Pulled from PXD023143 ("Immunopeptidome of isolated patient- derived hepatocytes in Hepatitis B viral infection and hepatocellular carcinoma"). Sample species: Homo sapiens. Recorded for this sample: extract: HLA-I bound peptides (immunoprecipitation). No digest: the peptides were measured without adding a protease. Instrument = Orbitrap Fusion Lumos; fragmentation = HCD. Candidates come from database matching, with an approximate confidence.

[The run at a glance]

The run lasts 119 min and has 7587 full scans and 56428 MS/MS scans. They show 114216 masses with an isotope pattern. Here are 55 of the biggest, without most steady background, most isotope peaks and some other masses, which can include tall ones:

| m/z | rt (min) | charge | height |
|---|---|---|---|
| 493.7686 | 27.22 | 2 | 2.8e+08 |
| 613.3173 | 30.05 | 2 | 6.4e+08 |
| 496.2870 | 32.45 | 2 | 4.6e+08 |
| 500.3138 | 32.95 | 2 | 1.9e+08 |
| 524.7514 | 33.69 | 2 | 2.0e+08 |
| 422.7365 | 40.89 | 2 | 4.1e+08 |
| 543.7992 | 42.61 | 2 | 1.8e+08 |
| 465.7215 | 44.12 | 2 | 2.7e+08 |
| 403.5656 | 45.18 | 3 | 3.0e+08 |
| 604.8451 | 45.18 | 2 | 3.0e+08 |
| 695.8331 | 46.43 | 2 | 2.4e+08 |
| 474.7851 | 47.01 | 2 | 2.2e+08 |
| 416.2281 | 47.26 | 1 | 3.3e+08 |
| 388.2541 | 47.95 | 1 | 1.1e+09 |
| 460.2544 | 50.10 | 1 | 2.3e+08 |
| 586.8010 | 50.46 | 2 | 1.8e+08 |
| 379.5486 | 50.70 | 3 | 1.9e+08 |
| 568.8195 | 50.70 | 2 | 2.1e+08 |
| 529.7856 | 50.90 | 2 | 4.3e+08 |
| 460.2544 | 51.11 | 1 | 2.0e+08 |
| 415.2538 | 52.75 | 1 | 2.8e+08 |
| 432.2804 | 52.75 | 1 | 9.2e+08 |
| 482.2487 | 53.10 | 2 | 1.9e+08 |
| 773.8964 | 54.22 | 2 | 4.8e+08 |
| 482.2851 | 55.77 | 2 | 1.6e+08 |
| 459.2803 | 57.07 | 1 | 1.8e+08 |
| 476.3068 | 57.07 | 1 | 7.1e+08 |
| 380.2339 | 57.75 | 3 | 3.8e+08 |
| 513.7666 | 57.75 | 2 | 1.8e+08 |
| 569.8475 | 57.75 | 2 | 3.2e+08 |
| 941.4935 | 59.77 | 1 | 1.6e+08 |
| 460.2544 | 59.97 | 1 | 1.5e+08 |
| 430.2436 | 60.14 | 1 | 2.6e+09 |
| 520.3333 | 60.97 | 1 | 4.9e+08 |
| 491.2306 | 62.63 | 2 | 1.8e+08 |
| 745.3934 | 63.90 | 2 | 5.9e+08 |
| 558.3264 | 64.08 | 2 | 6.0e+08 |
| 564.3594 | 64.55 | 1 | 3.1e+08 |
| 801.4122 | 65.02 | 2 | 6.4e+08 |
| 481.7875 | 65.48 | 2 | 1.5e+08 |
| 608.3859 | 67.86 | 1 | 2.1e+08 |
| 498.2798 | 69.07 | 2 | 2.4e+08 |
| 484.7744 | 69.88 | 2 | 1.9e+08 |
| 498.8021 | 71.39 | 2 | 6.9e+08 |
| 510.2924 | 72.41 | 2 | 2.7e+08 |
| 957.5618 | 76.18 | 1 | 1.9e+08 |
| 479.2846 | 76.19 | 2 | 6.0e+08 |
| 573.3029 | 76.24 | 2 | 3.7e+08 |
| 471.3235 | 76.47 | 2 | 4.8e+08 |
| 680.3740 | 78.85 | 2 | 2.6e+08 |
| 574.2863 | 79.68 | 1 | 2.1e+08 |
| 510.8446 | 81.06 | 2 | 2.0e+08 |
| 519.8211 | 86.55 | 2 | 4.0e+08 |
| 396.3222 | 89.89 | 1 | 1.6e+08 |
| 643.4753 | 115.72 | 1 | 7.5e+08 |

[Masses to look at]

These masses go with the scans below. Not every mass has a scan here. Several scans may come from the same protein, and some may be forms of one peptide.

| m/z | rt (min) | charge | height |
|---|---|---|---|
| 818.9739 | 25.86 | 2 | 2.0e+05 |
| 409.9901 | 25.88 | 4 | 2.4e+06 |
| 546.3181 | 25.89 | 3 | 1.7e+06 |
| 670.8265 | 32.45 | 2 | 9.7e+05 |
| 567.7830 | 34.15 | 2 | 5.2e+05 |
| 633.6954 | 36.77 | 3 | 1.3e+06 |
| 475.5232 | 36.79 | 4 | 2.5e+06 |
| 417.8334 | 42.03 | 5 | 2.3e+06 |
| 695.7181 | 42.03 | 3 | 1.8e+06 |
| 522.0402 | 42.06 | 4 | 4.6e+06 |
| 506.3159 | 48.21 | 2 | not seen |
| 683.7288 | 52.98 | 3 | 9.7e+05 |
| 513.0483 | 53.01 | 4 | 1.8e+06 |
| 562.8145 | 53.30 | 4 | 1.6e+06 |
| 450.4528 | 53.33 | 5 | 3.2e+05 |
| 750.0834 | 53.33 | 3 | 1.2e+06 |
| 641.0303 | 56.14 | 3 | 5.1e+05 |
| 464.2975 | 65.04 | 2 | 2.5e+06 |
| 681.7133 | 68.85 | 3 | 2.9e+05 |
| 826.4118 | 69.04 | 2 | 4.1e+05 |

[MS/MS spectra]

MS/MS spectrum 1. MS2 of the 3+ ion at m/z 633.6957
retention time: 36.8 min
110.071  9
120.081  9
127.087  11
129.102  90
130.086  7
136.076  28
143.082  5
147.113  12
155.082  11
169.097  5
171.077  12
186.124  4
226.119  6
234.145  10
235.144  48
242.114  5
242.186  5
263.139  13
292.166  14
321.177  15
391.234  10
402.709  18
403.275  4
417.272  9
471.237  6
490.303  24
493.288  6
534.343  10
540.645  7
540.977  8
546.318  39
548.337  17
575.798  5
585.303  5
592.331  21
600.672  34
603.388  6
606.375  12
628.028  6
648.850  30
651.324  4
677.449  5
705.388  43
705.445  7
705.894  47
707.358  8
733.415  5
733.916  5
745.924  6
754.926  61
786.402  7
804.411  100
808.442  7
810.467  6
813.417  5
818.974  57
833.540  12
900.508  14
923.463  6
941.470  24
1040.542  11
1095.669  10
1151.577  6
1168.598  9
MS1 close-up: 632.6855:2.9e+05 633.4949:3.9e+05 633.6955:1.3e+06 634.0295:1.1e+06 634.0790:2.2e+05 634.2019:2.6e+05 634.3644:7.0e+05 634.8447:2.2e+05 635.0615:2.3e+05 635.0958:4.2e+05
ID: VYKVLKQVHPDTGISSK
Chance of being right: 0.99
Not ruled out: none
Source protein: Histone H2B type 1-H (H2BC9, Q93079) (or a close relative)
Ions assigned: 110.071 = imm(H) | 129.102 = y_1-18 | 130.086 = y_1-17 | 136.076 = imm(Y) | 147.113 = y_1 | 234.145 = y_2 | 235.144 = a_2 | 242.186 = internal LK | 263.139 = b_2 | 292.166 = internal YK | 321.177 = y_3 | 391.234 = b_3 | 402.709 = y_8^2+ | 471.237 = y_9^2+ | 490.303 = b_4 | 493.288 = internal KQVH | 546.318 = y_15^3+ | 548.337 = b_9^2+ | 575.798 = y_11-18^2+ | 592.331 = y_6 | 600.672 = y_16^3+ | 603.388 = b_5 | 648.850 = y_12^2+ | 705.388 = y_13^2+ | 705.894 = y_13^2+ isotope | 707.358 = y_7 | 733.415 = b_13^2+ | 733.916 = b_13^2+ isotope | 745.924 = y_14-18^2+ | 754.926 = y_14^2+ | 786.402 = y_8-18 | 804.411 = y_8 | 810.467 = y_15-17^2+ | 818.974 = y_15^2+ | 900.508 = y_16^2+ | 923.463 = y_9-18 | 941.470 = y_9 | 1040.542 = y_10 | 1095.669 = b_9 | 1151.577 = y_11-17 | 1168.598 = y_11

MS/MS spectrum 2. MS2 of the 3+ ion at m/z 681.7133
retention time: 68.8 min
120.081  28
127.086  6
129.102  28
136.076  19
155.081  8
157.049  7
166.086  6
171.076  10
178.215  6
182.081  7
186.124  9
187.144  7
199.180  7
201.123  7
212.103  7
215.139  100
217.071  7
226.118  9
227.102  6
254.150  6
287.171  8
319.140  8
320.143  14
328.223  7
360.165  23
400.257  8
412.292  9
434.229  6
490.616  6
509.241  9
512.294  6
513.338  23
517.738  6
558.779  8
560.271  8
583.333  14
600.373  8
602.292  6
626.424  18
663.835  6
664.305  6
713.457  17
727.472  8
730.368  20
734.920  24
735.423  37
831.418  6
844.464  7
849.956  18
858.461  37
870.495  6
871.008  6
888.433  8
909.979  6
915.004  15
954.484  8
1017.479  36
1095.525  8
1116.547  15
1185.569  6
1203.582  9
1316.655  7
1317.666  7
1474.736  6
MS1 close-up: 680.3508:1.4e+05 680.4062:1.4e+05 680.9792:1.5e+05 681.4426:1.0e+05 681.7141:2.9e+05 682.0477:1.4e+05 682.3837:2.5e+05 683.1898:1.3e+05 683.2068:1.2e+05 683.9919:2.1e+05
ID: RQNLAM[Oxidation]TGEVSLTGKILPV
Chance of being right: 0.99
Not ruled out: none
Source protein: Lon protease homolog, mitochondrial (LONP1, P36776)
Ions assigned: 186.124 = internal GK | 201.123 = internal SL | 215.139 = y_2 | 287.171 = internal TGK | 328.223 = y_3 | 400.257 = internal LTGK | 412.292 = internal GKIL | 509.241 = b_9^2+ | 512.294 = b_4 | 558.779 = b_10^2+ | 583.333 = b_5 | 602.292 = b_11^2+ | 626.424 = y_6 | 727.472 = y_7 | 730.368 = b_6 | 831.418 = b_7 | 849.956 = b_16-17^2+ | 858.461 = b_16^2+ | 888.433 = b_8 | 915.004 = b_17^2+ | 1017.479 = b_9 | 1116.547 = b_10 | 1185.569 = b_11-18 | 1203.582 = b_11 | 1316.655 = b_12 | 1317.666 = b_12 isotope | 1474.736 = b_14

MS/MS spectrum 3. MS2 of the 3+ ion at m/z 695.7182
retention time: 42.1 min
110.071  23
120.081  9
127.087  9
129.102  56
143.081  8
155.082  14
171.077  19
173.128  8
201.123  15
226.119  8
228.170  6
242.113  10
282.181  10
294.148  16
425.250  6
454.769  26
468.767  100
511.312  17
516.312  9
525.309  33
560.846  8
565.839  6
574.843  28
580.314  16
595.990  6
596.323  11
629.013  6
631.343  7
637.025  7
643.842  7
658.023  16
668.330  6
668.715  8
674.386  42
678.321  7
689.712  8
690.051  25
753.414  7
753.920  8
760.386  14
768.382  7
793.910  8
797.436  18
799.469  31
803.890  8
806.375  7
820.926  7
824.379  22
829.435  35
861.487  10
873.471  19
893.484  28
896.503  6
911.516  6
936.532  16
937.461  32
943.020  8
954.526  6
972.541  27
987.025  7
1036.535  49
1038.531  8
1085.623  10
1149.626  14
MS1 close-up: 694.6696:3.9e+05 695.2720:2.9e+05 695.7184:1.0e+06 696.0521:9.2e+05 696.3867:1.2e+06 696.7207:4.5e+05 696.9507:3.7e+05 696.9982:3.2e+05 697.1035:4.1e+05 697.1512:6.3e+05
ID: LSVKAQTAHIVLEDGTKM[Oxidation]K
Chance of being right: 0.99
Not ruled out: none
Source protein: Carbamoyl-phosphate synthase [ammonia], mitochondrial (CPS1, P31327)
Ions assigned: 110.071 = imm(H) | 129.102 = y_1-18 | 173.128 = a_2 | 201.123 = b_2 | 228.170 = internal VK | 282.181 = b_3-18 | 294.148 = y_2 | 468.767 = b_9^2+ | 516.312 = y_5-64 | 525.309 = b_10^2+ | 565.839 = b_11-18^2+ | 574.843 = b_11^2+ | 580.314 = y_5 | 595.990 = y_16^3+ | 596.323 = y_16^3+ isotope | 629.013 = y_17^3+ | 631.343 = y_6-64 | 643.842 = y_11^2+ | 658.023 = y_18^3+ | 674.386 = parent-64^3+ | 678.321 = y_6-17 | 689.712 = parent-18^3+ | 690.051 = parent-17^3+ | 753.414 = b_14^2+ | 753.920 = b_14^2+ isotope | 760.386 = y_7-64 | 793.910 = y_14^2+ | 797.436 = y_15-64^2+ | 799.469 = b_8 | 806.375 = y_7-18 | 820.926 = y_15-17^2+ | 824.379 = y_7 | 829.435 = y_15^2+ | 861.487 = y_16-64^2+ | 873.471 = y_8-64 | 893.484 = y_16^2+ | 896.503 = b_17^2+ | 936.532 = b_9 | 937.461 = y_8 | 943.020 = y_17^2+ | 972.541 = y_9-64 | 1036.535 = y_9 | 1085.623 = y_10-64 | 1149.626 = y_10

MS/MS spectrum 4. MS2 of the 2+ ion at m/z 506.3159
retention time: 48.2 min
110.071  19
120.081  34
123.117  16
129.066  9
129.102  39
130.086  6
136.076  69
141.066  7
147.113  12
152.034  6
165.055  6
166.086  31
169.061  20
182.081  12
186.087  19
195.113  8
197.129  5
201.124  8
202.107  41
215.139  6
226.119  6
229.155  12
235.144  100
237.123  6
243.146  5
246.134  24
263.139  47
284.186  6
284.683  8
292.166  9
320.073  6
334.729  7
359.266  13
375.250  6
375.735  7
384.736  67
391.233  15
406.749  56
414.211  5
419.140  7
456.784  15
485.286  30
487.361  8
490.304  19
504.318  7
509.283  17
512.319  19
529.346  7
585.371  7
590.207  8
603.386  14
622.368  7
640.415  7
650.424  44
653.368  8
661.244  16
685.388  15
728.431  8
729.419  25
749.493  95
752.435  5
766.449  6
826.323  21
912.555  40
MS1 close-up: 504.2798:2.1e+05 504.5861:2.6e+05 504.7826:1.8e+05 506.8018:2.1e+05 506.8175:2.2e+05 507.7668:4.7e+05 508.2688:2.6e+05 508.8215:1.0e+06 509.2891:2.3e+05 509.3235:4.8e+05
ID: VYVYKVLK
Chance of being right: 0.99
Not ruled out: none
Source protein: Histone H2B type 1-H (H2BC9, Q93079) (or a close relative)
Ions assigned: 129.102 = y_1-18 | 130.086 = y_1-17 | 136.076 = imm(Y) | 147.113 = y_1 | 235.144 = a_2 | 263.139 = b_2 | 359.266 = y_3 | 375.250 = y_6^2+ | 391.233 = internal VYK | 456.784 = y_7^2+ | 487.361 = y_4 | 490.304 = internal VYKV | 504.318 = internal YKVL | 650.424 = y_5 | 653.368 = b_5 | 749.493 = y_6 | 752.435 = b_6 | 912.555 = y_7

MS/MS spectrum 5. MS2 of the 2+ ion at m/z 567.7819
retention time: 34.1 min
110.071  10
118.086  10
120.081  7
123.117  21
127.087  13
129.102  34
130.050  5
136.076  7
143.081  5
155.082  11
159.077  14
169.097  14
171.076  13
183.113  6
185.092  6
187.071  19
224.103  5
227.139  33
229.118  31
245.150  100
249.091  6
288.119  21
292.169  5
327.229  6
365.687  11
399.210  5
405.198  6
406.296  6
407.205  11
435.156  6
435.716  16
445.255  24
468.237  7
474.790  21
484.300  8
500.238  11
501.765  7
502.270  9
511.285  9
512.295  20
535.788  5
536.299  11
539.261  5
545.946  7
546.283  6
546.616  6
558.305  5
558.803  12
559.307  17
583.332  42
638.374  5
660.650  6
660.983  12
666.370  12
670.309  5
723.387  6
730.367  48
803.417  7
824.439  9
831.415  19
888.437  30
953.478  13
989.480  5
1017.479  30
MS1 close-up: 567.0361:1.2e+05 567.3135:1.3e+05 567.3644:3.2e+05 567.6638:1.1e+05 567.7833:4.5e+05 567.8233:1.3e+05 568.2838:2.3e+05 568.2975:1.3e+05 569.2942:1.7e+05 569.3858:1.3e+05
Relative to scan 2, this peptide measures about 908.57 Da lighter. Recurring here: scan 2's b_4, b_5, b_6, b_7, b_8 and b_9.
ID: RQNLAM[Oxidation]TGEV
Chance of being right: 0.99
Not ruled out: none
Source protein: Lon protease homolog, mitochondrial (LONP1, P36776)
Ions assigned: 118.086 = y_1 | 229.118 = y_2-18 | 288.119 = internal TGE | 292.169 = b_5^2+ | 365.687 = b_6^2+ | 399.210 = b_3 | 405.198 = y_4 | 407.205 = b_7-18^2+ | 435.156 = internal M[Oxidation]TGE | 435.716 = b_8-18^2+ | 484.300 = a_4 | 500.238 = b_9-18^2+ | 512.295 = b_4 | 583.332 = b_5 | 666.370 = b_6-64 | 730.367 = b_6 | 803.417 = a_7 | 824.439 = b_8-64 | 831.415 = b_7 | 888.437 = b_8 | 953.478 = b_9-64 | 989.480 = a_9 | 1017.479 = b_9

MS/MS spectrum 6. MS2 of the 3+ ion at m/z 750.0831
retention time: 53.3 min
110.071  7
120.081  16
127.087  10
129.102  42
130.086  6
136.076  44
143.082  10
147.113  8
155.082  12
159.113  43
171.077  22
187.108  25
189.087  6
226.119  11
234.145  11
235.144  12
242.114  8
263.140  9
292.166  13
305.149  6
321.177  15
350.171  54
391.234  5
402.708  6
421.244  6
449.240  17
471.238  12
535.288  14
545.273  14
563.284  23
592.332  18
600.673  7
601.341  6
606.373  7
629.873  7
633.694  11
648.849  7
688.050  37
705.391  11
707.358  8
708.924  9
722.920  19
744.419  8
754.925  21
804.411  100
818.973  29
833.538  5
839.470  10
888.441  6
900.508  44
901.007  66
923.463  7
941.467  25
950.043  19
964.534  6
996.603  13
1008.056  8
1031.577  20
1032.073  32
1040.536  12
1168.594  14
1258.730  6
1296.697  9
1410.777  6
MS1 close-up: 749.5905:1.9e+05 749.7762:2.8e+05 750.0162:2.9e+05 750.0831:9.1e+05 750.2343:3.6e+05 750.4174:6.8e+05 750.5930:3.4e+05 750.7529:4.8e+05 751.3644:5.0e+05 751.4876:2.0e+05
Against scan 1, this peptide measures about 349.16 Da heavier. Recurring here: scan 1's y_9^2+, y_10, y_11, y_12^2+, y_13^2+, y_14^2+, y_15^2+ and y_16^2+. Moved by the same mass, divided by the ion's charge: that scan's b_4 to 839.470 (b_7 here), b_9^2+ to 722.920 (b_12^2+ here).
ID: SVYVYKVLKQVHPDTGISSK
Chance of being right: 0.99
Not ruled out: none
Source protein: Histone H2B type 1-H (H2BC9, Q93079) (or a close relative)
Ions assigned: 110.071 = imm(H) | 129.102 = y_1-18 | 130.086 = y_1-17 | 136.076 = imm(Y) | 147.113 = y_1 | 159.113 = a_2 | 187.108 = b_2 | 234.145 = y_2 | 235.144 = internal VY-28 | 263.140 = internal VY | 292.166 = internal YK | 321.177 = y_3 | 350.171 = b_3 | 391.234 = internal VYK | 402.708 = y_8^2+ | 421.244 = a_4 | 449.240 = b_4 | 471.238 = y_9^2+ | 592.332 = y_6 | 633.694 = y_17^3+ | 648.849 = y_12^2+ | 688.050 = y_18^3+ | 705.391 = y_13^2+ | 707.358 = y_7 | 722.920 = b_12^2+ | 754.925 = y_14^2+ | 804.411 = y_8 | 818.973 = y_15^2+ | 839.470 = b_7 | 900.508 = y_16^2+ | 901.007 = y_16^2+ isotope | 923.463 = y_9-18 | 941.467 = y_9 | 950.043 = y_17^2+ | 964.534 = b_17^2+ | 1008.056 = b_18^2+ | 1031.577 = y_18^2+ | 1032.073 = y_18^2+ isotope | 1040.536 = y_10 | 1168.594 = y_11 | 1296.697 = y_12

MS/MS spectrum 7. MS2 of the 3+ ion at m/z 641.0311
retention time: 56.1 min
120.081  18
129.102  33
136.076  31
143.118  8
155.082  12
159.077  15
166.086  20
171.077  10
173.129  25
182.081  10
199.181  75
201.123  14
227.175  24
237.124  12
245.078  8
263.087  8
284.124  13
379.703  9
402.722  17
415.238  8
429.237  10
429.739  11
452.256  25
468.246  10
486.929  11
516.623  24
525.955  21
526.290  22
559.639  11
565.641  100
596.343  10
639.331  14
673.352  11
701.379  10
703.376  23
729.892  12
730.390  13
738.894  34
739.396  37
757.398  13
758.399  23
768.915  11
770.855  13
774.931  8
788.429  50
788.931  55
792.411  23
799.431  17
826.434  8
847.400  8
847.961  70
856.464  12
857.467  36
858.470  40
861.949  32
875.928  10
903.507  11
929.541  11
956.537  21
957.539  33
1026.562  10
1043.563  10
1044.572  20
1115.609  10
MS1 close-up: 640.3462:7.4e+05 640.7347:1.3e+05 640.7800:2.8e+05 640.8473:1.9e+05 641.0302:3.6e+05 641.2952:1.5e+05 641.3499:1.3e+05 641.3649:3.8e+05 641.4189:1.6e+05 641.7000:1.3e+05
ID: LLPGELAKHAVSEGTKAVT
Chance of being right: 0.60
Not ruled out: none of these - 0.40
Source protein: Histone H2B type 1-H (H2BC9, Q93079) (or a close relative), if the peptide is right
Ions assigned: 199.181 = a_2 | 201.123 = y_2-18 | 227.175 = b_2 | 565.641 = y_17^3+ | 792.411 = y_8 | 799.431 = y_16^2+ | 847.961 = y_17^2+

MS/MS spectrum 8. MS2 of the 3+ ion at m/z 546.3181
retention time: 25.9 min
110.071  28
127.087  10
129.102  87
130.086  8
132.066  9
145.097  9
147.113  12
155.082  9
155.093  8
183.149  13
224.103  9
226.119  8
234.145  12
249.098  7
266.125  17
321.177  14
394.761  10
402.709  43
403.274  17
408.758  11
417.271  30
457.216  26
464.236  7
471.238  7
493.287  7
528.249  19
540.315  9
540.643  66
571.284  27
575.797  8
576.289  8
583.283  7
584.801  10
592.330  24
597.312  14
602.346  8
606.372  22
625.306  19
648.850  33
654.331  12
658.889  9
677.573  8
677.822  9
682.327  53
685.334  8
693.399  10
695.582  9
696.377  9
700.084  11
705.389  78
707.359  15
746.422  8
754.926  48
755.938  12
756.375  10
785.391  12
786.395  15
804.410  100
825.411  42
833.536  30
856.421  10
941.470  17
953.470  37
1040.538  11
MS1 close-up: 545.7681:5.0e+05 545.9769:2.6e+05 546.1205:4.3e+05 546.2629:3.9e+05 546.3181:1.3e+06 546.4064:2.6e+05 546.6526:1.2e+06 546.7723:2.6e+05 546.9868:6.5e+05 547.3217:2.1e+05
Relative to scan 1, the neutral mass is about 262.13 Da lighter. Shared peaks include that scan's y_8, y_8^2+, y_9, y_9^2+, y_10, y_12^2+, y_13^2+ and y_14^2+. Moved by the same mass, divided by the ion's charge: scan 1's b_9 to 833.536 (b_7 here), b_9^2+ to 417.271 (b_7^2+ here), b_13^2+ to 602.346 (b_11^2+ here).
ID: KVLKQVHPDTGISSK
Chance of being right: 0.99
Not ruled out: none
Source protein: Histone H2B type 1-H (H2BC9, Q93079) (or a close relative)
Ions assigned: 110.071 = imm(H) | 129.102 = y_1-18 | 130.086 = y_1-17 | 147.113 = y_1 | 234.145 = y_2 | 321.177 = y_3 | 402.709 = y_8^2+ | 408.758 = b_7-17^2+ | 417.271 = b_7^2+ | 471.238 = y_9^2+ | 493.287 = internal KQVH | 540.315 = parent-18^3+ | 540.643 = parent-17^3+ | 575.797 = y_11-18^2+ | 576.289 = y_11-17^2+ | 584.801 = y_11^2+ | 592.330 = y_6 | 602.346 = b_11^2+ | 648.850 = y_12^2+ | 658.889 = b_12^2+ | 693.399 = b_13-18^2+ | 705.389 = y_13^2+ | 707.359 = y_7 | 754.926 = y_14^2+ | 786.395 = y_8-18 | 804.410 = y_8 | 833.536 = b_7 | 941.470 = y_9 | 1040.538 = y_10

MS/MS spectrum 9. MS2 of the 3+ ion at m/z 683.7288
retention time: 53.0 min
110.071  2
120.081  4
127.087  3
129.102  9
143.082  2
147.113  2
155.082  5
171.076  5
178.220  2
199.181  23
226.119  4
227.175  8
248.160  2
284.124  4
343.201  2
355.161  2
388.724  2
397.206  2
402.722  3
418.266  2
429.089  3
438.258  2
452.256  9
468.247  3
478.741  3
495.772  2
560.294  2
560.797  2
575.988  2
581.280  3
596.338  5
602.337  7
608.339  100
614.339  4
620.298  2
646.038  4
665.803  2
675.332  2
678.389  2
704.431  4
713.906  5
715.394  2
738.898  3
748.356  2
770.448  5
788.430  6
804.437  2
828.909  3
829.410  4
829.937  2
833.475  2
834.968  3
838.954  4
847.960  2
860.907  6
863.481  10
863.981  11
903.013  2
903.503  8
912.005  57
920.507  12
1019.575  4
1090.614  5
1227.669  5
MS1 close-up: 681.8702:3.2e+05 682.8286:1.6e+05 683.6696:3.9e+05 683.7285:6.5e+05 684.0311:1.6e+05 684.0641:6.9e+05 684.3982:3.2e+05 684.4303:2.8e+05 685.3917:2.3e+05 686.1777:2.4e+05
ID: LLPGELAKHAVSEGTKAVTK
Chance of being right: 0.99
Not ruled out: none
Source protein: Histone H2B type 1-H (H2BC9, Q93079) (or a close relative)
Ions assigned: 110.071 = imm(H) | 127.087 = internal PG-28 | 129.102 = y_1-18 | 147.113 = y_1 | 155.082 = internal PG | 199.181 = a_2 | 227.175 = b_2 | 248.160 = y_2 | 284.124 = internal PGE | 397.206 = internal LPGE | 418.266 = y_4 | 468.247 = internal PGELA | 575.988 = y_17^3+ | 596.338 = internal PGELAK | 608.339 = y_18^3+ | 614.339 = y_12^2+ | 646.038 = y_19^3+ | 678.389 = y_13^2+ | 704.431 = y_7 | 713.906 = y_14^2+ | 770.448 = y_15^2+ | 833.475 = y_8 | 834.968 = y_16^2+ | 863.481 = y_17^2+ | 863.981 = y_17^2+ isotope | 912.005 = y_18^2+ | 920.507 = y_9 | 1019.575 = y_10 | 1090.614 = y_11 | 1227.669 = y_12

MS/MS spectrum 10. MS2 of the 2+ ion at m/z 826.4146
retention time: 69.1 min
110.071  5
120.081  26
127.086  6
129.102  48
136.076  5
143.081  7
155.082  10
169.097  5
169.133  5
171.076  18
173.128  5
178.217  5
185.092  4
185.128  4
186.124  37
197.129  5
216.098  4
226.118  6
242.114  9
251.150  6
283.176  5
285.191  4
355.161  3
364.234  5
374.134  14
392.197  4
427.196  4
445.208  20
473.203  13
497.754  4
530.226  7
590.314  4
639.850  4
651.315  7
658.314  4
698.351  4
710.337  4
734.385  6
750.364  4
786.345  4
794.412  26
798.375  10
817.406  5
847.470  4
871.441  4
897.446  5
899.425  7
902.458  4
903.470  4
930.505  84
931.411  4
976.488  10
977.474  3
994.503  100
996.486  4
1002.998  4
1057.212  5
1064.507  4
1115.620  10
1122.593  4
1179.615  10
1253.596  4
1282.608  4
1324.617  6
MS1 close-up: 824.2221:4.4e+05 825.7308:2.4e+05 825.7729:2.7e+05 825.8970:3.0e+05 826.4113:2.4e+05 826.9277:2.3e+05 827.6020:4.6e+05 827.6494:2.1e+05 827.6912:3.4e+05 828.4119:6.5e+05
ID: [Gln->pyro-Glu]-QDFVGKPVFTVERM[Oxidation]
Chance of being right: 0.99
Not ruled out: none
Source protein: Lon protease homolog, mitochondrial (LONP1, P36776)
Ions assigned: 120.081 = imm(F) | 283.176 = internal GKP | 285.191 = internal VGK | 374.134 = b_3 | 445.208 = a_4 | 473.203 = b_4 | 497.754 = y_8^2+ | 530.226 = b_5 | 590.314 = y_10^2+ | 639.850 = y_11^2+ | 651.315 = y_5 | 658.314 = b_6 | 734.385 = y_6-64 | 794.412 = parent-64^2+ | 798.375 = y_6 | 817.406 = parent-18^2+ | 897.446 = y_7 | 930.505 = y_8-64 | 976.488 = y_8-18 | 977.474 = y_8-17 | 994.503 = y_8 | 1115.620 = y_10-64 | 1122.593 = y_9 | 1179.615 = y_10

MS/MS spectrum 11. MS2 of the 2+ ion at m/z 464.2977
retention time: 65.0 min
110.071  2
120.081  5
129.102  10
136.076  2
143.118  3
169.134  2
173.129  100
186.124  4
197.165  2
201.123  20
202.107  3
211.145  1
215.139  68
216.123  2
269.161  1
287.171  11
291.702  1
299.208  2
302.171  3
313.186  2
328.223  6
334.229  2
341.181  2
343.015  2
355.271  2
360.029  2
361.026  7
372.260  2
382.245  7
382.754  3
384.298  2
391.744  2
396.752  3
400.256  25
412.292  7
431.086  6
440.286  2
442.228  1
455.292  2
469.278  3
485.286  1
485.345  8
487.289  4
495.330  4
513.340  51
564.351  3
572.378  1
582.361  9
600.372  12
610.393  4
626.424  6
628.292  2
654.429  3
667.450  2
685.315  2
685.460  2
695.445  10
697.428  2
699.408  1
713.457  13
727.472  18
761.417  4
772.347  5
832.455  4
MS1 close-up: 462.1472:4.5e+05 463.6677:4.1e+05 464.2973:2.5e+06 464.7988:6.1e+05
Relative to scan 2, the neutral mass is about 1115.54 Da lighter. Shared peaks include that scan's y_2, y_3, y_6 and y_7. Shifted by that mass: scan 2's b_12 to 201.123 (b_2 here).
ID: SLTGKILPV
Chance of being right: 0.99
Not ruled out: none
Source protein: Lon protease homolog, mitochondrial (LONP1, P36776)
Ions assigned: 173.129 = a_2 | 186.124 = internal GK | 201.123 = b_2 | 211.145 = internal LP | 215.139 = y_2 | 269.161 = internal TGK-18 | 287.171 = internal TGK | 299.208 = internal GKI | 302.171 = b_3 | 328.223 = y_3 | 341.181 = b_4-18 | 355.271 = internal KIL | 396.752 = b_8-18^2+ | 400.256 = internal LTGK | 412.292 = internal GKIL | 455.292 = parent-18^2+ | 469.278 = b_5-18 | 487.289 = b_5 | 572.378 = a_6 | 582.361 = b_6-18 | 600.372 = b_6 | 626.424 = y_6 | 685.460 = a_7 | 695.445 = b_7-18 | 713.457 = b_7 | 727.472 = y_7

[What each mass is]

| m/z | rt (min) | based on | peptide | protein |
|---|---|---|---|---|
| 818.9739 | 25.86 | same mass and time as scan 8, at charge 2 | KVLKQVHPDTGISSK | H2BC9 (or a close relative) |
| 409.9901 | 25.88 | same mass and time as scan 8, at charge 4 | KVLKQVHPDTGISSK | H2BC9 (or a close relative) |
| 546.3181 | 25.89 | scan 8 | KVLKQVHPDTGISSK | H2BC9 (or a close relative) |
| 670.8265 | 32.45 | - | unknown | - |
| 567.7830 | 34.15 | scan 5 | RQNLAM[Oxidation]TGEV | LONP1 |
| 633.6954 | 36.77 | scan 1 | VYKVLKQVHPDTGISSK | H2BC9 (or a close relative) |
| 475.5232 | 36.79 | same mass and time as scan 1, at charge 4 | VYKVLKQVHPDTGISSK | H2BC9 (or a close relative) |
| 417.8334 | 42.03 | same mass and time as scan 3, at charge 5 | LSVKAQTAHIVLEDGTKM[Oxidation]K | CPS1 |
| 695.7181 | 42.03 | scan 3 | LSVKAQTAHIVLEDGTKM[Oxidation]K | CPS1 |
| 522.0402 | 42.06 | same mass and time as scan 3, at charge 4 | LSVKAQTAHIVLEDGTKM[Oxidation]K | CPS1 |
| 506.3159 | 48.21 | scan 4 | VYVYKVLK | H2BC9 (or a close relative) |
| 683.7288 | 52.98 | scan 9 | LLPGELAKHAVSEGTKAVTK | H2BC9 (or a close relative) |
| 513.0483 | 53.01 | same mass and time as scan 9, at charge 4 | LLPGELAKHAVSEGTKAVTK | H2BC9 (or a close relative) |
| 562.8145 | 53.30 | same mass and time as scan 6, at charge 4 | SVYVYKVLKQVHPDTGISSK | H2BC9 (or a close relative) |
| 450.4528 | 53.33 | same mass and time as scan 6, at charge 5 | SVYVYKVLKQVHPDTGISSK | H2BC9 (or a close relative) |
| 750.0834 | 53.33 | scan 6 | SVYVYKVLKQVHPDTGISSK | H2BC9 (or a close relative) |
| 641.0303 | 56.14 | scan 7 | LLPGELAKHAVSEGTKAVT (uncertain) | H2BC9 (or a close relative), if the peptide is right |
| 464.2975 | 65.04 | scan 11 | SLTGKILPV | LONP1 |
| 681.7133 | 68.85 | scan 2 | RQNLAM[Oxidation]TGEVSLTGKILPV | LONP1 |
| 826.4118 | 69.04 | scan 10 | [Gln->pyro-Glu]-QDFVGKPVFTVERM[Oxidation] | LONP1 |

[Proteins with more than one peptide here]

- Scans 1, 4, 6, 8 and 9: 5 peptides of Histone H2B type 1-H (H2BC9, Q93079). These scans cover residues 39-58 and 102-121 of its 126 residues. Each could also come from a close relative. Scan 7 may belong here too.
- Scans 2, 5, 10 and 11: 4 peptides of Lon protease homolog, mitochondrial (LONP1, P36776). These scans cover residues 743-756 and 874-892 of its 959 residues.